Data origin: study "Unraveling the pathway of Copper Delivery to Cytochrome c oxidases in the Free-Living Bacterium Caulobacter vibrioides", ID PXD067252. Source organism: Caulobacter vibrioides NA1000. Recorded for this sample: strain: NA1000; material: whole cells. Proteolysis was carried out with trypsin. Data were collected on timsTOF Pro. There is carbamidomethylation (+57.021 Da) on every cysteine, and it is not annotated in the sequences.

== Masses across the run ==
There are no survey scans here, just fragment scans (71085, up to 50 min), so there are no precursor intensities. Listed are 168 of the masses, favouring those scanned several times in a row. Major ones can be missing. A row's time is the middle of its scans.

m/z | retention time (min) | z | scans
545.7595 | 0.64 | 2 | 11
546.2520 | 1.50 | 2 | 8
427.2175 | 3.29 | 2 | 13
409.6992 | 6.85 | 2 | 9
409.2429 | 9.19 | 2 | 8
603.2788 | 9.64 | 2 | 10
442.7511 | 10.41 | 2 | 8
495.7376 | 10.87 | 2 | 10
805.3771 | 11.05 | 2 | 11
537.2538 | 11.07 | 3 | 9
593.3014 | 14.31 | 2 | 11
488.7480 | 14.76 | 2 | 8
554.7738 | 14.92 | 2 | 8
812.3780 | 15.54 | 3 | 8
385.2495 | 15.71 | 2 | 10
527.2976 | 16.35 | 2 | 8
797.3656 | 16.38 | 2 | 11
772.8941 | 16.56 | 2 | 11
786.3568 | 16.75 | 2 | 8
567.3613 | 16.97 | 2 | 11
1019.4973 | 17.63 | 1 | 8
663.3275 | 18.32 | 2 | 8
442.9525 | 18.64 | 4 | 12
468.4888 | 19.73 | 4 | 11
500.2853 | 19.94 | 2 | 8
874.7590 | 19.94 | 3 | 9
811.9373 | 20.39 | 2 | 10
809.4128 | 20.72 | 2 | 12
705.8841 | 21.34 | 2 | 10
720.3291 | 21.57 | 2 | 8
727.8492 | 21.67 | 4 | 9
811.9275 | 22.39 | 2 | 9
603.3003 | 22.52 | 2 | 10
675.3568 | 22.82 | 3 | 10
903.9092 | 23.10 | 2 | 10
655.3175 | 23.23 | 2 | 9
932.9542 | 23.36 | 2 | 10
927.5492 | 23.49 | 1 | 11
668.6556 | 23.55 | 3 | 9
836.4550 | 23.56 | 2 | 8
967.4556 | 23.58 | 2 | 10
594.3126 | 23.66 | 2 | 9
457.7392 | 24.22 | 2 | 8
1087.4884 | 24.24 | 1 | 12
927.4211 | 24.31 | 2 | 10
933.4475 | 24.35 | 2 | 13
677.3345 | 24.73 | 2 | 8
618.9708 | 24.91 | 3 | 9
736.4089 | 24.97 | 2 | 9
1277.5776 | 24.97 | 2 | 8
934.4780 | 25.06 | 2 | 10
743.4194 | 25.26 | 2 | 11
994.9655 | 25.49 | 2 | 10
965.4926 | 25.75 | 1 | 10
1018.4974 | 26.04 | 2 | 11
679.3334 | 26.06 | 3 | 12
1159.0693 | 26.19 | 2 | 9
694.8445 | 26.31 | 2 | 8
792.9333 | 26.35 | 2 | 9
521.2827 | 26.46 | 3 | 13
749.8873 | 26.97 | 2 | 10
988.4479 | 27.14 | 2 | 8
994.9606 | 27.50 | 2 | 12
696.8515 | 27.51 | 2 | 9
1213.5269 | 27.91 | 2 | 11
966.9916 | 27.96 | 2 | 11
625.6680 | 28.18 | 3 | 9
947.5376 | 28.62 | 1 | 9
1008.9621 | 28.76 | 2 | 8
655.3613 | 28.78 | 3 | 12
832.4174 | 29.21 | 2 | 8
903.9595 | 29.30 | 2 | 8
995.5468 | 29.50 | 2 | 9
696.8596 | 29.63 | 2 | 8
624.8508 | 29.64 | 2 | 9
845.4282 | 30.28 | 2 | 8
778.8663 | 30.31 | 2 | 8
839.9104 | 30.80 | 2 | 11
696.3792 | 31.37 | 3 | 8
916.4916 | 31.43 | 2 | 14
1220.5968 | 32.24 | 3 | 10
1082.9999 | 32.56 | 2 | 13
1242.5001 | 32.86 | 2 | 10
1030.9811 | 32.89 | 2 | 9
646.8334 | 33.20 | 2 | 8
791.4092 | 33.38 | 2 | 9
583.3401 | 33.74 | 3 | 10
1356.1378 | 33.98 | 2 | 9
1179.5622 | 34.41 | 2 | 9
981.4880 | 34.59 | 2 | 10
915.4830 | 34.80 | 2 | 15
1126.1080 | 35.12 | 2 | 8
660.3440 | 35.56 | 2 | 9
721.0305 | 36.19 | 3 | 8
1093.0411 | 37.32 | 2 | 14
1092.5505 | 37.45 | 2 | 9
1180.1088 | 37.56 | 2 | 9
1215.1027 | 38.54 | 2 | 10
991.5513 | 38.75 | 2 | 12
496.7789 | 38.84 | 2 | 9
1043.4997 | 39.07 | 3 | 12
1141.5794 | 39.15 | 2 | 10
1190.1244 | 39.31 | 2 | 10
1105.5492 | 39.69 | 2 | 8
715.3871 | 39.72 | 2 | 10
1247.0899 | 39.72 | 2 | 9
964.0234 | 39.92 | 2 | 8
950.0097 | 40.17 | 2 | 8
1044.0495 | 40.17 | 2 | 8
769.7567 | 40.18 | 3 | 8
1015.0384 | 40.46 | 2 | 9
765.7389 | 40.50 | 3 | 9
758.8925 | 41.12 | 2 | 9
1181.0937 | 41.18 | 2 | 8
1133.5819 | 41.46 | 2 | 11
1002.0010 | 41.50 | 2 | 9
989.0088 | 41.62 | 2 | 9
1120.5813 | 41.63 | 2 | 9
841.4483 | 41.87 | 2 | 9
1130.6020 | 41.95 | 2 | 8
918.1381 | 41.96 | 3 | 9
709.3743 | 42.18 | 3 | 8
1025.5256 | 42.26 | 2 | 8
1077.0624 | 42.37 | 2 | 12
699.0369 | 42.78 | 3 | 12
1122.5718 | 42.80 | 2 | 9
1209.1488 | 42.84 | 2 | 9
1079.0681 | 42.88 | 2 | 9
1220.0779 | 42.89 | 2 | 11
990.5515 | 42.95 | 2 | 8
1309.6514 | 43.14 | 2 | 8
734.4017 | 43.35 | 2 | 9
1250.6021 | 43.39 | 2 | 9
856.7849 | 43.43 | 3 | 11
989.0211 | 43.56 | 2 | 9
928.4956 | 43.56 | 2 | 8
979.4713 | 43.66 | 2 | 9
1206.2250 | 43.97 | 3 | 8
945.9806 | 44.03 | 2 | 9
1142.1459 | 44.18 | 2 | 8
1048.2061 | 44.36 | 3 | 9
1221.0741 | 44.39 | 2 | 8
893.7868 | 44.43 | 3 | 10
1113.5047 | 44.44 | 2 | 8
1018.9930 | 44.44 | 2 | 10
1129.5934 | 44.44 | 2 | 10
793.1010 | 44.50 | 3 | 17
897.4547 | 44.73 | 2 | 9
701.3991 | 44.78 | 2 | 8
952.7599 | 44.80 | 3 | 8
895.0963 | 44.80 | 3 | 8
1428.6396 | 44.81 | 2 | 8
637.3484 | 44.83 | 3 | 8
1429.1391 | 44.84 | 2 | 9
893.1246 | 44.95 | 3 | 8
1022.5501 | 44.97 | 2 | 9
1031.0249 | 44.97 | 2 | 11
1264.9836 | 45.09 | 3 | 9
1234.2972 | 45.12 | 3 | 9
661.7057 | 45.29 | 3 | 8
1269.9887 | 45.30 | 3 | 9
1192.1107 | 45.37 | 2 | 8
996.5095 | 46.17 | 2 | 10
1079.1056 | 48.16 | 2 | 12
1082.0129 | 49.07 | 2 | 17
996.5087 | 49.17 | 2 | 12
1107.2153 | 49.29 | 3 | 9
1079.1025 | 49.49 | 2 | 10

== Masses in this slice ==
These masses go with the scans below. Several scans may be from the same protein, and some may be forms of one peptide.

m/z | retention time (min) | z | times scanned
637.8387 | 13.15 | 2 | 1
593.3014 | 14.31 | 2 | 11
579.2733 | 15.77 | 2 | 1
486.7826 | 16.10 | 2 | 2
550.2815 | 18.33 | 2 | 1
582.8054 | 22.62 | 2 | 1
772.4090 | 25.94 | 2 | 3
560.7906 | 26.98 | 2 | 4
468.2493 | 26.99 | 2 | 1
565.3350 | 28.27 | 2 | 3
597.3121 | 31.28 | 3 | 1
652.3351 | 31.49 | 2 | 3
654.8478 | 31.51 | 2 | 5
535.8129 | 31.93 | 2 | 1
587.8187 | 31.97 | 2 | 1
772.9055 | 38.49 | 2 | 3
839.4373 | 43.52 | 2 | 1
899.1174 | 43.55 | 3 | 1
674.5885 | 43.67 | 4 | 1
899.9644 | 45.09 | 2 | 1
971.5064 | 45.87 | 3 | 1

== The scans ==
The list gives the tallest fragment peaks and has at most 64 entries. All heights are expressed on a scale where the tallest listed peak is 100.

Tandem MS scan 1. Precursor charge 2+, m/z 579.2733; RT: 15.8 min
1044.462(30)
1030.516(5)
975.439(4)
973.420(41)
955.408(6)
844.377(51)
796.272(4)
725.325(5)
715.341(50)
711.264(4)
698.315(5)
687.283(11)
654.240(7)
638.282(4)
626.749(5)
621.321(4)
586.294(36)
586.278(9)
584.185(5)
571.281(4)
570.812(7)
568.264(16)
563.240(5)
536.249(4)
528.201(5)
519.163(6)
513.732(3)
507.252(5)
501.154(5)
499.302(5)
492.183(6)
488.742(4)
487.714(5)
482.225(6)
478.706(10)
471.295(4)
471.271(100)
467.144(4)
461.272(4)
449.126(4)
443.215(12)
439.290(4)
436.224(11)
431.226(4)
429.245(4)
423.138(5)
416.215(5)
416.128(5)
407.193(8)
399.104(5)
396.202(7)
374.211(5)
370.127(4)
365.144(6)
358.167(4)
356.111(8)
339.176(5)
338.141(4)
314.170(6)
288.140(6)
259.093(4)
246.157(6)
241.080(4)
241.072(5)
Peptide: LAEEEDPQAR, near certain, 99%
Protein: histidine kinase (CCNA_02606, A0A0H3CCJ6)
Labelled peaks: 241.080: internal-EE-H2O, 246.157: y2, 259.093: internal-EE, 314.170: b3, 358.167: y6^2+, 374.211: y3, 443.215: b4, 471.271: y4, 478.706: y8-NH3^2+, 513.732: y9-H2O^2+, 586.294: y5, 687.283: b6, 698.315: y6-NH3, 715.341: y6, 844.377: y7, 955.408: y8-H2O, 973.420: y8, 1044.462: y9

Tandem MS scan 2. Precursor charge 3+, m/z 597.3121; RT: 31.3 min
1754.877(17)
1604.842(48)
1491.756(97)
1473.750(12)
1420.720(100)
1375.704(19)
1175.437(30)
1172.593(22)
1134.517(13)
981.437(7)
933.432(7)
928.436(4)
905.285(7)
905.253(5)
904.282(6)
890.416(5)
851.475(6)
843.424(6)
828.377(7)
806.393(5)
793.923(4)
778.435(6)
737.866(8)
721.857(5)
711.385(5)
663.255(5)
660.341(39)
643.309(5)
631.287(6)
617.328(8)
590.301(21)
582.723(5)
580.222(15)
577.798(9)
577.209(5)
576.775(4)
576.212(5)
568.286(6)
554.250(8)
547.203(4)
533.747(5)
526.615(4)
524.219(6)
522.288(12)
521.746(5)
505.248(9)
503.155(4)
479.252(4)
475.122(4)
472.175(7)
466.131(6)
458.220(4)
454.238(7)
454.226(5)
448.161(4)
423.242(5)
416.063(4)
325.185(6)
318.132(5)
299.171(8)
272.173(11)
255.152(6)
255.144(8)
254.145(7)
Peptide: ANLATFEAQRAEIEAR, very likely, 90%
Protein: Large ribosomal subunit protein bL9 (rplI, B8GVN4)
Labelled peaks: 299.171: b3, 454.226: b5-NH3, 522.288: y9^2+, 577.798: y10-H2O^2+, 617.328: y5, 643.309: b12-NH3^2+, 660.341: y11^2+, 737.866: y13-NH3^2+, 793.923: y14-H2O^2+, 1172.593: y10, 1420.720: y12, 1473.750: y13-H2O, 1491.756: y13, 1604.842: y14

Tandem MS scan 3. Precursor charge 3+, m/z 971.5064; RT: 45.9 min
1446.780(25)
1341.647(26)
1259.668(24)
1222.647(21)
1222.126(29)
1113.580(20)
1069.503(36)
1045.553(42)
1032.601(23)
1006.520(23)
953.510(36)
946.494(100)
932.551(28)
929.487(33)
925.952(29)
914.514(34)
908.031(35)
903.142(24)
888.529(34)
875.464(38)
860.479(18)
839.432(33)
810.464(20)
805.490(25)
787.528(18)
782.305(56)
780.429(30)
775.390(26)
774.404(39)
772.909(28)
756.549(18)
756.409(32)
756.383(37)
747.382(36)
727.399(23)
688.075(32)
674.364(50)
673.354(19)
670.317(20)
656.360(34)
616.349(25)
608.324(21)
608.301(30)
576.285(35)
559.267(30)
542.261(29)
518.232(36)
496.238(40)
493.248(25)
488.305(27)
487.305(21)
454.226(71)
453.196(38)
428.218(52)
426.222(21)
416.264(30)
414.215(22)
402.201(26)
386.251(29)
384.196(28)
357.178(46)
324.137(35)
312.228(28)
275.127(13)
Peptide: DAATISPPEQALFVAAADVVATTGEAQIR, very likely, 90%
Protein: histidine kinase (CCNA_02606, A0A0H3CCJ6)
Labelled peaks: 357.178: internal-AADV, 416.264: y3, 454.226: b5-H2O, 487.305: y4, 559.267: b6, 616.349: y5, 673.354: y6, 756.409: y7-H2O, 774.404: y7, 875.464: y8, 929.487: y9-NH3, 946.494: y9, 1045.553: y10, 1259.668: y12, 1341.647: b13

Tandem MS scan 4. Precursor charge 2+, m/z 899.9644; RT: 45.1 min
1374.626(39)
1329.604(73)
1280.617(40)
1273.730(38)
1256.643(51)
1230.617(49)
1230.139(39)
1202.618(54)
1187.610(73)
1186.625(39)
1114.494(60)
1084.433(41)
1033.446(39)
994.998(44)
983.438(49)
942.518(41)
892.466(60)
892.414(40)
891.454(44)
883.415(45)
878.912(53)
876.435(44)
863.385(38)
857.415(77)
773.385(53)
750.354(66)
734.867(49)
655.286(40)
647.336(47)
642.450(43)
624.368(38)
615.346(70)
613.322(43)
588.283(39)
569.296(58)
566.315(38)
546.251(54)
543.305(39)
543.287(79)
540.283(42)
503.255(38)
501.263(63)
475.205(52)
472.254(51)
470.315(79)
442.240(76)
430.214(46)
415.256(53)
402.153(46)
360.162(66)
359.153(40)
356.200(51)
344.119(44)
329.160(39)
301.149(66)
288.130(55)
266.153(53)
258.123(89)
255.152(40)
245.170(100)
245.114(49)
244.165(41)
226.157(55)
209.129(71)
Peptide: unknown

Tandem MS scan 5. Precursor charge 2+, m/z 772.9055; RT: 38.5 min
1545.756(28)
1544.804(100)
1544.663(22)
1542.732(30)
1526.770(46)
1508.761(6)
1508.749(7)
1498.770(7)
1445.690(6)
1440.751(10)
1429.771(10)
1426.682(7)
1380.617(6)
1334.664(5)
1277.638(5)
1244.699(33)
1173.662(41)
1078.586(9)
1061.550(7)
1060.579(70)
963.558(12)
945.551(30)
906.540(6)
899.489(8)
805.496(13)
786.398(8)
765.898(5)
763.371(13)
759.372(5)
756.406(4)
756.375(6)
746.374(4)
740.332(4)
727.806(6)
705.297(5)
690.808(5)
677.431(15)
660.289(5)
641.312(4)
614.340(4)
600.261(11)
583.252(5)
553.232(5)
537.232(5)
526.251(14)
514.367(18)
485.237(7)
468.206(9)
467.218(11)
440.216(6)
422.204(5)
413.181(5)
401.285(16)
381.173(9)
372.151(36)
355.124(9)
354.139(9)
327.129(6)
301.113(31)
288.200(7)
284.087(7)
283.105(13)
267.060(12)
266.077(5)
Peptide: NGEALD[Dehydrated]GTQYILIR, likely, 65%; or NGEALDGT[Dehydrated]QYILIR, long shot, 20%
Too few site-determining ions to place the modification firmly.
Protein: Large ribosomal subunit protein bL9 (rplI, B8GVN4)
Labelled peaks (top candidate): 283.105: b3-H2O, 284.087: b3-NH3, 288.200: y2, 301.113: b3, 354.139: b4-H2O, 355.124: b4-NH3, 372.151: b4, 401.285: y3, 467.218: b5-H2O, 468.206: b5-NH3, 485.237: b5, 514.367: y4, 614.340: y11-NH3^2+, 677.431: y5, 740.332: b8, 805.496: y6, 906.540: y7, 945.551: y8-H2O, 963.558: y8, 1060.579: y9, 1173.662: y10, 1244.699: y11, 1544.804: parent

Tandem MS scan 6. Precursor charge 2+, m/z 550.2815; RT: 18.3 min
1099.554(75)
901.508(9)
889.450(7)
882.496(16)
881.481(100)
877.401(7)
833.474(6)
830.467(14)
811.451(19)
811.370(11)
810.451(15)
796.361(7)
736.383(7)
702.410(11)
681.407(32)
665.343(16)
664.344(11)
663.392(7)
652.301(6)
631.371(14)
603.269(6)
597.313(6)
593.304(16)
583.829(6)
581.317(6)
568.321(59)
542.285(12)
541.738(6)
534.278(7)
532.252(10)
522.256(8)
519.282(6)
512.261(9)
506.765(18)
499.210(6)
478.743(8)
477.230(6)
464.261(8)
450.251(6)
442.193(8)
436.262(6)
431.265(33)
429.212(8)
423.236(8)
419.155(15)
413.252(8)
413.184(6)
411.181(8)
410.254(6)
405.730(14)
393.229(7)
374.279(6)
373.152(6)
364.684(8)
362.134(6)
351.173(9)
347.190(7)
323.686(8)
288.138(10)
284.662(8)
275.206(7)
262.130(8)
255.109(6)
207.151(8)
Peptide: SMAELHAAAAK, near certain, 99%
Protein: histidine kinase (CCNA_02606, A0A0H3CCJ6)
Labelled peaks: 284.662: y6^2+, 405.730: y8^2+, 419.155: b4, 431.265: y5, 477.230: b10^2+, 506.765: y10^2+, 532.252: b5, 568.321: y6, 681.407: y7, 810.451: y8, 811.370: b8, 881.481: y9, 1099.554: parent

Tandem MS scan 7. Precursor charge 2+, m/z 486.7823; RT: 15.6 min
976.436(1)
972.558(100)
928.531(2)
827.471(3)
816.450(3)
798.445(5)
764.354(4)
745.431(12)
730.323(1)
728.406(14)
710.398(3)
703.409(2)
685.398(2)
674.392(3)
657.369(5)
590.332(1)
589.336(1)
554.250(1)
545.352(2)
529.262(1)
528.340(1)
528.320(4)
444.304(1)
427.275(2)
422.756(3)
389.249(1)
Peptide: GAVAETIRR, near certain, 99%
Protein: BolA protein (CCNA_03106, A0A0H3CAS4)
Labelled peaks: 422.756: y7^2+, 427.275: y3-NH3, 444.304: y3, 528.320: y4-NH3, 529.262: b6, 545.352: y4, 657.369: y5-NH3, 674.392: y5, 728.406: y6-NH3, 745.431: y6, 798.445: b8, 827.471: y7-NH3, 972.558: parent

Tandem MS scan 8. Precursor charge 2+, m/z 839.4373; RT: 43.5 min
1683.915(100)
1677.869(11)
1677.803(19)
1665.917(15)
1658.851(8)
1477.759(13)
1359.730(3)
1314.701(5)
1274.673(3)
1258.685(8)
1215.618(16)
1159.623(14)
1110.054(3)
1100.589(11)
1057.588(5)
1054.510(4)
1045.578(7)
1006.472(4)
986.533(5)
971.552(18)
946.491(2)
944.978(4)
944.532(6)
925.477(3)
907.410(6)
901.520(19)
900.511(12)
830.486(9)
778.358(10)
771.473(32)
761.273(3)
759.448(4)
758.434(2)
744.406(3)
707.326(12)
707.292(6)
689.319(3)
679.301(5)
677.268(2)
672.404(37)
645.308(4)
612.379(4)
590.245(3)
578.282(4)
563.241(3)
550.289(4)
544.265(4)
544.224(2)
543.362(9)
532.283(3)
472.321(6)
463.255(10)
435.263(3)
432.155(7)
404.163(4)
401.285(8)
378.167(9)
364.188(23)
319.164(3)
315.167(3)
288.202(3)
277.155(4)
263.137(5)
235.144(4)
Peptide: SLYVDEAEVEAAILR, near certain, 99%
Protein: ArsR family/SAM-dependent transcriptional regulator (CCNA_02225, A0A0H3C9V6)
Labelled peaks: 235.144: internal-YV-CO, 263.137: internal-YV, 277.155: internal-LY, 288.202: y2, 364.188: b3, 378.167: internal-YVD, 401.285: y3, 435.263: a4, 463.255: b4, 472.321: y4, 543.362: y5, 550.289: a5, 578.282: b5, 672.404: y6, 689.319: b6-H2O, 707.326: b6, 771.473: y7, 778.358: b7, 900.511: y8, 907.410: b8, 971.552: y9, 1006.472: b9, 1100.589: y10, 1215.618: y11, 1314.701: y12, 1477.759: y13, 1677.869: parent

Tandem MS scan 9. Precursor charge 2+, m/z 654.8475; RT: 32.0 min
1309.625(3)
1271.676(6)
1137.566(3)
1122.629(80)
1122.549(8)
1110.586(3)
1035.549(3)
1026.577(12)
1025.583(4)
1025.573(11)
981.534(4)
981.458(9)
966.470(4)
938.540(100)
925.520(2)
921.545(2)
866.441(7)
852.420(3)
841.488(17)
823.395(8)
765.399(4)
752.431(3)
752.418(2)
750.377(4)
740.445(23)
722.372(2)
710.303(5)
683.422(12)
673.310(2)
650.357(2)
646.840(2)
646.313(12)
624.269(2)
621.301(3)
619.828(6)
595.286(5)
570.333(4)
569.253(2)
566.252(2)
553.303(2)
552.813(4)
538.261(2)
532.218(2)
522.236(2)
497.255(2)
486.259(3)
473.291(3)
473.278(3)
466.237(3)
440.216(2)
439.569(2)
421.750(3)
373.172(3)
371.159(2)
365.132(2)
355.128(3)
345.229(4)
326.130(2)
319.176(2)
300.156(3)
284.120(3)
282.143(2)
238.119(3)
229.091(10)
Peptide: ADPSPTGPLQGLR, near certain, 99%
Protein: CoA-transferase family III protein (CCNA_03677, A0A0H3CE04)
Labelled peaks: 282.143: internal-PSP, 284.120: b3, 345.229: y3, 371.159: b4, 440.216: internal-PSPTG, 473.278: y4, 552.813: y11-H2O^2+, 553.303: y11-NH3^2+, 569.253: b6, 683.422: y6, 740.445: y7, 841.488: y8, 938.540: y9, 1025.573: y10, 1026.577: y10 isotope, 1122.629: y11

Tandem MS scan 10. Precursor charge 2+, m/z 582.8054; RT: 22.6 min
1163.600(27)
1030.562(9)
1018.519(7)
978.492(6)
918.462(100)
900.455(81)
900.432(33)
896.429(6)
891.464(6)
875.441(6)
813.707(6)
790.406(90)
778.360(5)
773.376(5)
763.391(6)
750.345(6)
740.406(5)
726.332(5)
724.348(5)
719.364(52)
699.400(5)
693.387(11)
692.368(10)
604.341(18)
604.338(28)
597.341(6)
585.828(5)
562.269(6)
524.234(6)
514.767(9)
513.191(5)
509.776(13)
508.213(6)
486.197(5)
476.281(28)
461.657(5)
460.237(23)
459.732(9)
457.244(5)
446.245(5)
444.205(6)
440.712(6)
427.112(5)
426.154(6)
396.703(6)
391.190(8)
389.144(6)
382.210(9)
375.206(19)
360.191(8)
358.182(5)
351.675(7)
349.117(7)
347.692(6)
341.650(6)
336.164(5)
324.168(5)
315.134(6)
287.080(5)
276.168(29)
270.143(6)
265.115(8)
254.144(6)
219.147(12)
Peptide: FVQADQSITR, near certain, 99%
Protein: histidine kinase (CCNA_02606, A0A0H3CCJ6)
Labelled peaks: 219.147: a2, 276.168: y2, 351.675: y6-NH3^2+, 358.182: b3-NH3, 360.191: y6^2+, 375.206: b3, 446.245: b4, 459.732: y8^2+, 476.281: y4, 604.341: y5, 719.364: y6, 773.376: y7-NH3, 790.406: y7, 900.455: y8-H2O, 918.462: y8

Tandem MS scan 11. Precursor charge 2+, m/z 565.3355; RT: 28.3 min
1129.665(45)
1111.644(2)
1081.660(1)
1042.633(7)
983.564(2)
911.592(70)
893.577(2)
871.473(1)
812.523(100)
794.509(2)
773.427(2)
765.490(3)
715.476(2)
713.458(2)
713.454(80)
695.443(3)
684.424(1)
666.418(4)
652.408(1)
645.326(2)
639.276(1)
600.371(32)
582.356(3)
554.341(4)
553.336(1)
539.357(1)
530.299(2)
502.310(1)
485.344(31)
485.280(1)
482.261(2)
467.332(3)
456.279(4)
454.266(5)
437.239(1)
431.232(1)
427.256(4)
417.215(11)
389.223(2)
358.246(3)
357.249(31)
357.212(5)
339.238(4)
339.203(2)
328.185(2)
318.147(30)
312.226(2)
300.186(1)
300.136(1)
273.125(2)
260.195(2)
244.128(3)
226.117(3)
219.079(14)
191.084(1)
Peptide: SMVVLDKPIK, near certain, 99%
Protein: Large ribosomal subunit protein bL9 (rplI, B8GVN4)
Labelled peaks: 191.084: a2, 219.079: b2, 244.128: internal-DK, 260.195: y2, 300.136: b3-H2O, 312.226: internal-VVL, 318.147: b3, 328.185: internal-VLD, 339.238: y3-H2O, 357.212: internal-LDK, 357.249: y3, 389.223: a4, 417.215: b4, 427.256: internal-VVLD, 454.266: internal-LDKP, 456.279: internal-VLDK, 467.332: y4-H2O, 485.344: y4, 530.299: b5, 582.356: y5-H2O, 600.371: y5, 645.326: b6, 695.443: y6-H2O, 713.454: y6, 773.427: b7, 794.509: y7-H2O, 812.523: y7, 893.577: y8-H2O, 911.592: y8, 983.564: b9, 1042.633: y9, 1129.665: parent

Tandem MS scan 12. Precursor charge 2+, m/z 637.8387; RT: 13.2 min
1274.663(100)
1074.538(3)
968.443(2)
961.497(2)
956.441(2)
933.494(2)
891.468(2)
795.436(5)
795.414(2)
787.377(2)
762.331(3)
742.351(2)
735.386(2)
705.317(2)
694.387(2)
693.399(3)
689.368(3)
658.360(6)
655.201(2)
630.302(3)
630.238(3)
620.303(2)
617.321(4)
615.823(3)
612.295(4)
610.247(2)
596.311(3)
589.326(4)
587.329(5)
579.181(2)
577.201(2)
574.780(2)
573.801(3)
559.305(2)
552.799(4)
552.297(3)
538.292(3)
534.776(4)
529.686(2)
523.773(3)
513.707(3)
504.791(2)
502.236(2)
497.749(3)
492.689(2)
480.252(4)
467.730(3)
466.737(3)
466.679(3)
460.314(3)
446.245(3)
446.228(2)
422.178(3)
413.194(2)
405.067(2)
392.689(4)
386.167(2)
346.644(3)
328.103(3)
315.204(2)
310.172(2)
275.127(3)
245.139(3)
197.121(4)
Peptide: TAGLHHAAANGVR, very likely, 90%
Protein: AAA domain ATPase (CCNA_00911, A0A0H3C6S7)
Labelled peaks: 466.737: y9^2+, 480.252: b5, 587.329: y6, 617.321: b6, 658.360: y7, 795.414: y8, 1274.663: parent

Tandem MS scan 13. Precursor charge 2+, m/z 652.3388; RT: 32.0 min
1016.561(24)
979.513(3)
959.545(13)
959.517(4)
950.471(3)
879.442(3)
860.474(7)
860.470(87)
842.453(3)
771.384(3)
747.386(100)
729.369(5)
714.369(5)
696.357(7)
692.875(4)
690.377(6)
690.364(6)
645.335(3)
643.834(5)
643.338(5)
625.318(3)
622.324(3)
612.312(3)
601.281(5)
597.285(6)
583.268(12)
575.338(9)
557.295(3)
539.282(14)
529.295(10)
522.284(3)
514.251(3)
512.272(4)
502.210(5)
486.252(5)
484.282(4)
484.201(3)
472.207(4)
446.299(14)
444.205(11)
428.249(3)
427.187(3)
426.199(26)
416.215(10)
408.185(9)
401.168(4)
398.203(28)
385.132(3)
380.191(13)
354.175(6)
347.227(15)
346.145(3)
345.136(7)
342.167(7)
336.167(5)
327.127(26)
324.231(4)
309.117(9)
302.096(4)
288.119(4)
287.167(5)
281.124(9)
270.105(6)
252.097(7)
Peptide: EGTGVLGDEVTVK, near certain, 99%
Protein: Large ribosomal subunit protein bL9 (rplI, B8GVN4)
Labelled peaks: 270.105: b3-H2O, 288.119: b3, 302.096: internal-GDE, 327.127: b4-H2O, 345.136: b4, 347.227: y3, 401.168: internal-GDEV, 416.215: a5, 426.199: b5-H2O, 444.205: b5, 446.299: y4, 529.295: a6, 539.282: b6-H2O, 557.295: b6, 575.338: y5, 643.338: parent-H2O^2+, 643.834: parent-NH3^2+, 690.364: y6, 729.369: y7-H2O, 747.386: y7, 842.453: y8-H2O, 860.474: y8, 959.545: y9, 1016.561: y10

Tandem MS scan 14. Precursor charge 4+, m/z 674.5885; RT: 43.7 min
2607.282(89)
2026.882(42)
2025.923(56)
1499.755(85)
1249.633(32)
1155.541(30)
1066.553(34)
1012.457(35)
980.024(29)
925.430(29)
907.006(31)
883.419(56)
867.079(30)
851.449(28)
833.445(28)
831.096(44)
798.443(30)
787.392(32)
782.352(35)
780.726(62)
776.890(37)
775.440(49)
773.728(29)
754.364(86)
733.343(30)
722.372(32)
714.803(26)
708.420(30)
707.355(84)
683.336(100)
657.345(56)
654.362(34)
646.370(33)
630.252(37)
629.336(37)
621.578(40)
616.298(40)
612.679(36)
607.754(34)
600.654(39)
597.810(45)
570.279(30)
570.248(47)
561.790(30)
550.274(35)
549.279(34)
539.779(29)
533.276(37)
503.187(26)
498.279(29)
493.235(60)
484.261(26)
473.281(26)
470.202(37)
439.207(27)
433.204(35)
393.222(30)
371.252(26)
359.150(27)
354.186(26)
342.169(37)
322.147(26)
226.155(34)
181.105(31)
Peptide: MVMHALAEELAGPVHALSIHASAPGDA, very likely, 90%
Protein: BolA protein (CCNA_03106, A0A0H3CAS4)
Labelled peaks: 342.169: b6^2+, 359.150: y4, 393.222: internal-HALA, 433.204: b8-H2O^2+, 439.207: internal-VMHA, 570.248: b5, 683.336: b6, 754.364: b7, 776.890: y17-H2O^2+, 831.096: b25^3+, 833.445: y18-H2O^2+, 883.419: b8, 925.430: y10, 1012.457: b9, 1499.755: y16

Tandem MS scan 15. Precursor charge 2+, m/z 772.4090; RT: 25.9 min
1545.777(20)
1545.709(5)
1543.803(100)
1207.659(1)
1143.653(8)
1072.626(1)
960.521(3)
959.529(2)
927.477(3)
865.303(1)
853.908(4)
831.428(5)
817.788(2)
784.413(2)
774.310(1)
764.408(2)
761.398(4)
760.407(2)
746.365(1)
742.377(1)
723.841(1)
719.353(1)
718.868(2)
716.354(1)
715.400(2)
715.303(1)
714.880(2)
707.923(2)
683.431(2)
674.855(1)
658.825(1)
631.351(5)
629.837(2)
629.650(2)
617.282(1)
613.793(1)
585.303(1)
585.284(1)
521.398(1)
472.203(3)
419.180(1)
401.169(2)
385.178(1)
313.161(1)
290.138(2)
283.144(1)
Peptide: DVADAIKAEGGKVDR, near certain, 99%
Protein: Large ribosomal subunit protein bL9 (rplI, B8GVN4)
Labelled peaks: 401.169: b4, 472.203: b5, 585.284: b6, 629.837: y12^2+, 631.351: y6, 714.880: y14^2+, 742.377: y7-H2O, 760.407: y7, 784.413: b8, 831.428: y8, 959.529: y9, 1072.626: y10, 1143.653: y11, 1543.803: parent

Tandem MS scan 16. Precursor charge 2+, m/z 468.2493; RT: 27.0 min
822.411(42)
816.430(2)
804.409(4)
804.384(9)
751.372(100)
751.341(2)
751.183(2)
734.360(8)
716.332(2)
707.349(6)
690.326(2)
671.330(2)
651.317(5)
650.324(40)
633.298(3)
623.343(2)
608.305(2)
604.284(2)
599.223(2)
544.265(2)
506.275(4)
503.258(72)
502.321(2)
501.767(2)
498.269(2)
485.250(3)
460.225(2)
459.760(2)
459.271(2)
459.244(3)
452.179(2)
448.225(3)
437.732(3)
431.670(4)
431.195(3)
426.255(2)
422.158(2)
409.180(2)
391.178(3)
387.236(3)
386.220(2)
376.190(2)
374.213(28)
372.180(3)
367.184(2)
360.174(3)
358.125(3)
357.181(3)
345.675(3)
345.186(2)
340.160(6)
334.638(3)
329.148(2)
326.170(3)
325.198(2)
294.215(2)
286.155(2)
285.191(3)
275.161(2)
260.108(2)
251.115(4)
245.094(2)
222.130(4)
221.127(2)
Peptide: LATFEAQR, near certain, 99%
Protein: Large ribosomal subunit protein bL9 (rplI, B8GVN4)
Labelled peaks: 286.155: y2-NH3, 367.184: y6-H2O^2+, 374.213: y3, 376.190: y6^2+, 459.244: parent-H2O^2+, 485.250: y4-H2O, 503.258: y4, 633.298: y5-NH3, 650.324: y5, 751.372: y6, 822.411: y7

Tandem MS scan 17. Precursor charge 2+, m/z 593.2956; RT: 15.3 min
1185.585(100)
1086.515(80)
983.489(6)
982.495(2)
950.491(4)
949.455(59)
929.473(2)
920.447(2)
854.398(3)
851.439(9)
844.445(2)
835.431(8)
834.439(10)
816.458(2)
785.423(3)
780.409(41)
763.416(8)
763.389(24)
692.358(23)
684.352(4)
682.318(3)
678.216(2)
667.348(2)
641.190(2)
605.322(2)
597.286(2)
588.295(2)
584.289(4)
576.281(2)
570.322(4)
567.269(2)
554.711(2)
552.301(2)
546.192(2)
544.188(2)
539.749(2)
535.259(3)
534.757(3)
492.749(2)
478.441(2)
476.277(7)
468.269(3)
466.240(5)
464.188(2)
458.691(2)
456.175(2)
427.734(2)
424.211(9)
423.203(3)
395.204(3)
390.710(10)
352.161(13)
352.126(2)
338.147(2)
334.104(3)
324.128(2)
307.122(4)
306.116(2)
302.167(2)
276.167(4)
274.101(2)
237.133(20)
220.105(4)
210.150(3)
Peptide: VHDAASESLTR, near certain, 99%
Protein: histidine kinase (CCNA_02606, A0A0H3CCJ6)
Labelled peaks: 237.133: b2, 276.167: y2, 324.128: internal-HDA, 352.161: b3, 395.204: a4, 423.203: b4, 476.277: y4, 534.757: y10-H2O^2+, 535.259: y10-NH3^2+, 584.289: parent-H2O^2+, 588.295: y5-NH3, 605.322: y5, 692.358: y6, 763.389: y7, 834.439: y8, 949.455: y9, 1086.515: y10, 1185.585: parent

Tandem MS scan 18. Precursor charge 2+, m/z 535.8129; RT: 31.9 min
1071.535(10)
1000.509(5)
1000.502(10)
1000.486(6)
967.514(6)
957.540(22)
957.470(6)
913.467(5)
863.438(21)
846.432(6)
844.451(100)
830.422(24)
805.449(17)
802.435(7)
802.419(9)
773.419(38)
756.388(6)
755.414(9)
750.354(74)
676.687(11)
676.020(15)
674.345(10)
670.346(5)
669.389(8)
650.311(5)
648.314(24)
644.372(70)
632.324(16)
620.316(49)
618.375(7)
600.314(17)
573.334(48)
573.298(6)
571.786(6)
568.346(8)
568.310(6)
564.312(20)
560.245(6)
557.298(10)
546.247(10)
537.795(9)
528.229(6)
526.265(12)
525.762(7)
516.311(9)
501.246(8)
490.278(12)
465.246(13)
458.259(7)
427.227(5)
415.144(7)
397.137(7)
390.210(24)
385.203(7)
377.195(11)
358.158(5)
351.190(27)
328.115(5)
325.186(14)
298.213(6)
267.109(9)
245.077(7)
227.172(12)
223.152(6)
Peptide: LLAEAGLVER, near certain, 99%
Protein: ArsR family/SAM-dependent transcriptional regulator (CCNA_02225, A0A0H3C9V6)
Labelled peaks: 227.172: b2, 298.213: b3, 516.311: y4, 573.334: y5, 644.372: y6, 755.414: y7-H2O, 756.388: y7-NH3, 773.419: y7, 844.451: y8, 957.540: y9
Another precursor seems to contribute: ILDETSLKPAAHLTCVGASR, 4+, precursor 535.54. Ions: 390.210: y4, 750.354: y7, 863.438: y8, 1000.502: y9, 1071.535: y10

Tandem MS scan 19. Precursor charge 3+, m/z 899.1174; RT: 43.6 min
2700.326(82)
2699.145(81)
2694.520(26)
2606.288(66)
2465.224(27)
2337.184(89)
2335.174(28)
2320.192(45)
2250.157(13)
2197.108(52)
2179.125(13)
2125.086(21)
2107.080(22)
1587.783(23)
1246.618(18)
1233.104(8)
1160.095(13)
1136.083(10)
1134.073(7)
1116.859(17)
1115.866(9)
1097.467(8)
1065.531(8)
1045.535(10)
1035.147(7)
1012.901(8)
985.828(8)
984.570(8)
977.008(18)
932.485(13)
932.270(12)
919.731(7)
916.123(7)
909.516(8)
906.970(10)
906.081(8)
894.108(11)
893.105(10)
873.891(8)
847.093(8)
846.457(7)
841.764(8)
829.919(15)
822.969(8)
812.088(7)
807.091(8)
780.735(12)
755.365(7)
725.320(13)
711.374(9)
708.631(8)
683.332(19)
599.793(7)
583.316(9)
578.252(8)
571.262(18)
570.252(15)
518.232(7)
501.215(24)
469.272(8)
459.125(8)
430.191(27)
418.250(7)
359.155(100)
Same neutral mass as scan 14, in a different charge state and at about the same time. The peaks in common include that scan's b5, b6 and y4.
Peptide: MVMHALAEELAGPVHALSIHASAPGDA, very likely, 90%
Protein: BolA protein (CCNA_03106, A0A0H3CAS4)
Labelled peaks: 359.155: y4, 430.191: y5, 570.252: b5, 683.332: b6, 725.320: y8, 893.105: parent-H2O^3+, 906.970: y19^2+, 977.008: b19-H2O^2+, 1045.535: b20-H2O^2+, 1160.095: b23-H2O^2+, 1233.104: y25^2+, 1246.618: y13, 2179.125: b21, 2197.108: y23, 2337.184: b23, 2465.224: y25, 2606.288: b26

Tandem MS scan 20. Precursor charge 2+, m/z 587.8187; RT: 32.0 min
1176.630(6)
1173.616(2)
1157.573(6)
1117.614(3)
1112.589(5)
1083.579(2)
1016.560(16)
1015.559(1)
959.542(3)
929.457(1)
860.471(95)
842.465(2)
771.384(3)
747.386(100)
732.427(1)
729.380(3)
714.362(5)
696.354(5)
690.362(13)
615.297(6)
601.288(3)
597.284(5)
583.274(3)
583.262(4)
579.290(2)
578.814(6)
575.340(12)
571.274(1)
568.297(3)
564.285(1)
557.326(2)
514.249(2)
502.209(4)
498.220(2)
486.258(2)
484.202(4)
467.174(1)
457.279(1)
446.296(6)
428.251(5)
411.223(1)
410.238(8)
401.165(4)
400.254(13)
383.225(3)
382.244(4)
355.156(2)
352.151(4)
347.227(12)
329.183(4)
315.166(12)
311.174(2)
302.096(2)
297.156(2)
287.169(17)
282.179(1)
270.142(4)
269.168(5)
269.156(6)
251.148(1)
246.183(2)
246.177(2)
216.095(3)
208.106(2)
Compared with scan 13, the neutral mass is about 129.04 Da lighter. Recurring here: that scan's y3, y4, y5, y6, y7, y8, y9 and y10. Shifted by that mass: that scan's b4 to 216.095 (b3 here), b5 to 315.166 (b4 here), b6 to 428.251 (b5 here).
Peptide: GTGVLGDEVTVK, near certain, 99%
Protein: Large ribosomal subunit protein bL9 (rplI, B8GVN4)
Labelled peaks: 216.095: b3, 246.183: y2, 287.169: a4, 297.156: b4-H2O, 302.096: internal-GDE, 315.166: b4, 347.227: y3, 400.254: a5, 401.165: internal-GDEV, 410.238: b5-H2O, 428.251: b5, 446.296: y4, 557.326: y5-H2O, 575.340: y5, 578.814: parent-H2O^2+, 690.362: y6, 729.380: y7-H2O, 747.386: y7, 842.465: y8-H2O, 860.471: y8, 929.457: b10, 959.542: y9, 1016.560: y10, 1117.614: y11

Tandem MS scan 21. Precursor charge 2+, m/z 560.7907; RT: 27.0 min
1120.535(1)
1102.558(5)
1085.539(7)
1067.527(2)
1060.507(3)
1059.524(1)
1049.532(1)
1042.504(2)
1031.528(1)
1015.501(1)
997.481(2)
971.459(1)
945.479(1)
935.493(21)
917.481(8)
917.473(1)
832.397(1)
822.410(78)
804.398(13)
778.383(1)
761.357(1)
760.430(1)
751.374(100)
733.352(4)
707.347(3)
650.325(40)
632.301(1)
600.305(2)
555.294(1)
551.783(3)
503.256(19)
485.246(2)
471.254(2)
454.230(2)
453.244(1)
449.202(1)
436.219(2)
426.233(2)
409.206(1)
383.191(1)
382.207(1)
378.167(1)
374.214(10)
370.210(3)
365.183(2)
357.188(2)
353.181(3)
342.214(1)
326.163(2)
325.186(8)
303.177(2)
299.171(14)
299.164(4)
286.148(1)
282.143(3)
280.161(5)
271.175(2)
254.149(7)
Compared with scan 16, the neutral mass is about 185.08 Da heavier. The peaks in common include that scan's y3, y4, y5, y6 and y7.
Peptide: ANLATFEAQR, near certain, 99%
Protein: Large ribosomal subunit protein bL9 (rplI, B8GVN4)
Labelled peaks: 271.175: a3, 282.143: b3-NH3, 286.148: y2-NH3, 299.171: b3, 303.177: y2, 342.214: a4, 353.181: b4-NH3, 357.188: y3-NH3, 370.210: b4, 374.214: y3, 378.167: internal-TFE, 449.202: internal-ATFE, 453.244: b5-H2O, 454.230: b5-NH3, 471.254: b5, 485.246: y4-H2O, 503.256: y4, 551.783: parent-H2O^2+, 650.325: y5, 751.374: y6, 804.398: y7-H2O, 822.410: y7, 917.481: y8-H2O, 935.493: y8, 1031.528: y9-H2O, 1049.532: y9

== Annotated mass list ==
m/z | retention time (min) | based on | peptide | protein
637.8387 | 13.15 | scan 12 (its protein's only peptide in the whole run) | TAGLHHAAANGVR | AAA domain ATPase (A0A0H3C6S7) (rests on one peptide)
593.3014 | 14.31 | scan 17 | VHDAASESLTR | histidine kinase (A0A0H3CCJ6)
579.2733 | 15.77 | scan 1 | LAEEEDPQAR | histidine kinase (A0A0H3CCJ6)
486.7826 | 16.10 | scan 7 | GAVAETIRR | BolA protein (A0A0H3CAS4)
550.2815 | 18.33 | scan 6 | SMAELHAAAAK | histidine kinase (A0A0H3CCJ6)
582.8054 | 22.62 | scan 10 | FVQADQSITR | histidine kinase (A0A0H3CCJ6)
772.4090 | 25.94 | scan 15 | DVADAIKAEGGKVDR | rplI
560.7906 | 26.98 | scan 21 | ANLATFEAQR | rplI
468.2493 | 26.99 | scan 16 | LATFEAQR | rplI
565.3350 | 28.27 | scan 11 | SMVVLDKPIK | rplI
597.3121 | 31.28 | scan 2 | ANLATFEAQRAEIEAR | rplI
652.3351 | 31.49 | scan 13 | EGTGVLGDEVTVK | rplI
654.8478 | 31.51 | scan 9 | ADPSPTGPLQGLR | CoA-transferase family III protein (A0A0H3CE04)
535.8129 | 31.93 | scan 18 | LLAEAGLVER | ArsR family/SAM-dependent transcriptional regulator (A0A0H3C9V6)
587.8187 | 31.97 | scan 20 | GTGVLGDEVTVK | rplI
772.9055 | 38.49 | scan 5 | NGEALD[Dehydrated]GTQYILIR (site uncertain) | rplI
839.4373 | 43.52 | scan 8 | SLYVDEAEVEAAILR | ArsR family/SAM-dependent transcriptional regulator (A0A0H3C9V6)
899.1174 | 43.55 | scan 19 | MVMHALAEELAGPVHALSIHASAPGDA | BolA protein (A0A0H3CAS4)
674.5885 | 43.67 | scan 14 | MVMHALAEELAGPVHALSIHASAPGDA | BolA protein (A0A0H3CAS4)
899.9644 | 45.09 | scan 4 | unlabelled | -
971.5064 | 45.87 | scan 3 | DAATISPPEQALFVAAADVVATTGEAQIR | histidine kinase (A0A0H3CCJ6)

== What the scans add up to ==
- Scans 1, 3, 6, 10 and 17: 5 peptides of histidine kinase (CCNA_02606, A0A0H3CCJ6). These scans cover residues 87-97, 149-177, 501-510, 557-567 and 646-655 of its 839 residues.
- Scans 2, 5, 11, 13, 15, 16, 20 and 21: 8 peptides of Large ribosomal subunit protein bL9 (rplI, B8GVN4). These scans cover residues 10-22, 42-57, 68-81 and 97-121 of its 194 residues.
- Scans 7, 14 and 19: 2 peptides of BolA protein (CCNA_03106, A0A0H3CAS4). These scans cover residues 3-11 and 65-91 of its 91 residues.
- Scans 8 and 18: 2 peptides of ArsR family/SAM-dependent transcriptional regulator (CCNA_02225, A0A0H3C9V6). These scans cover residues 54-63 and 132-146 of its 325 residues.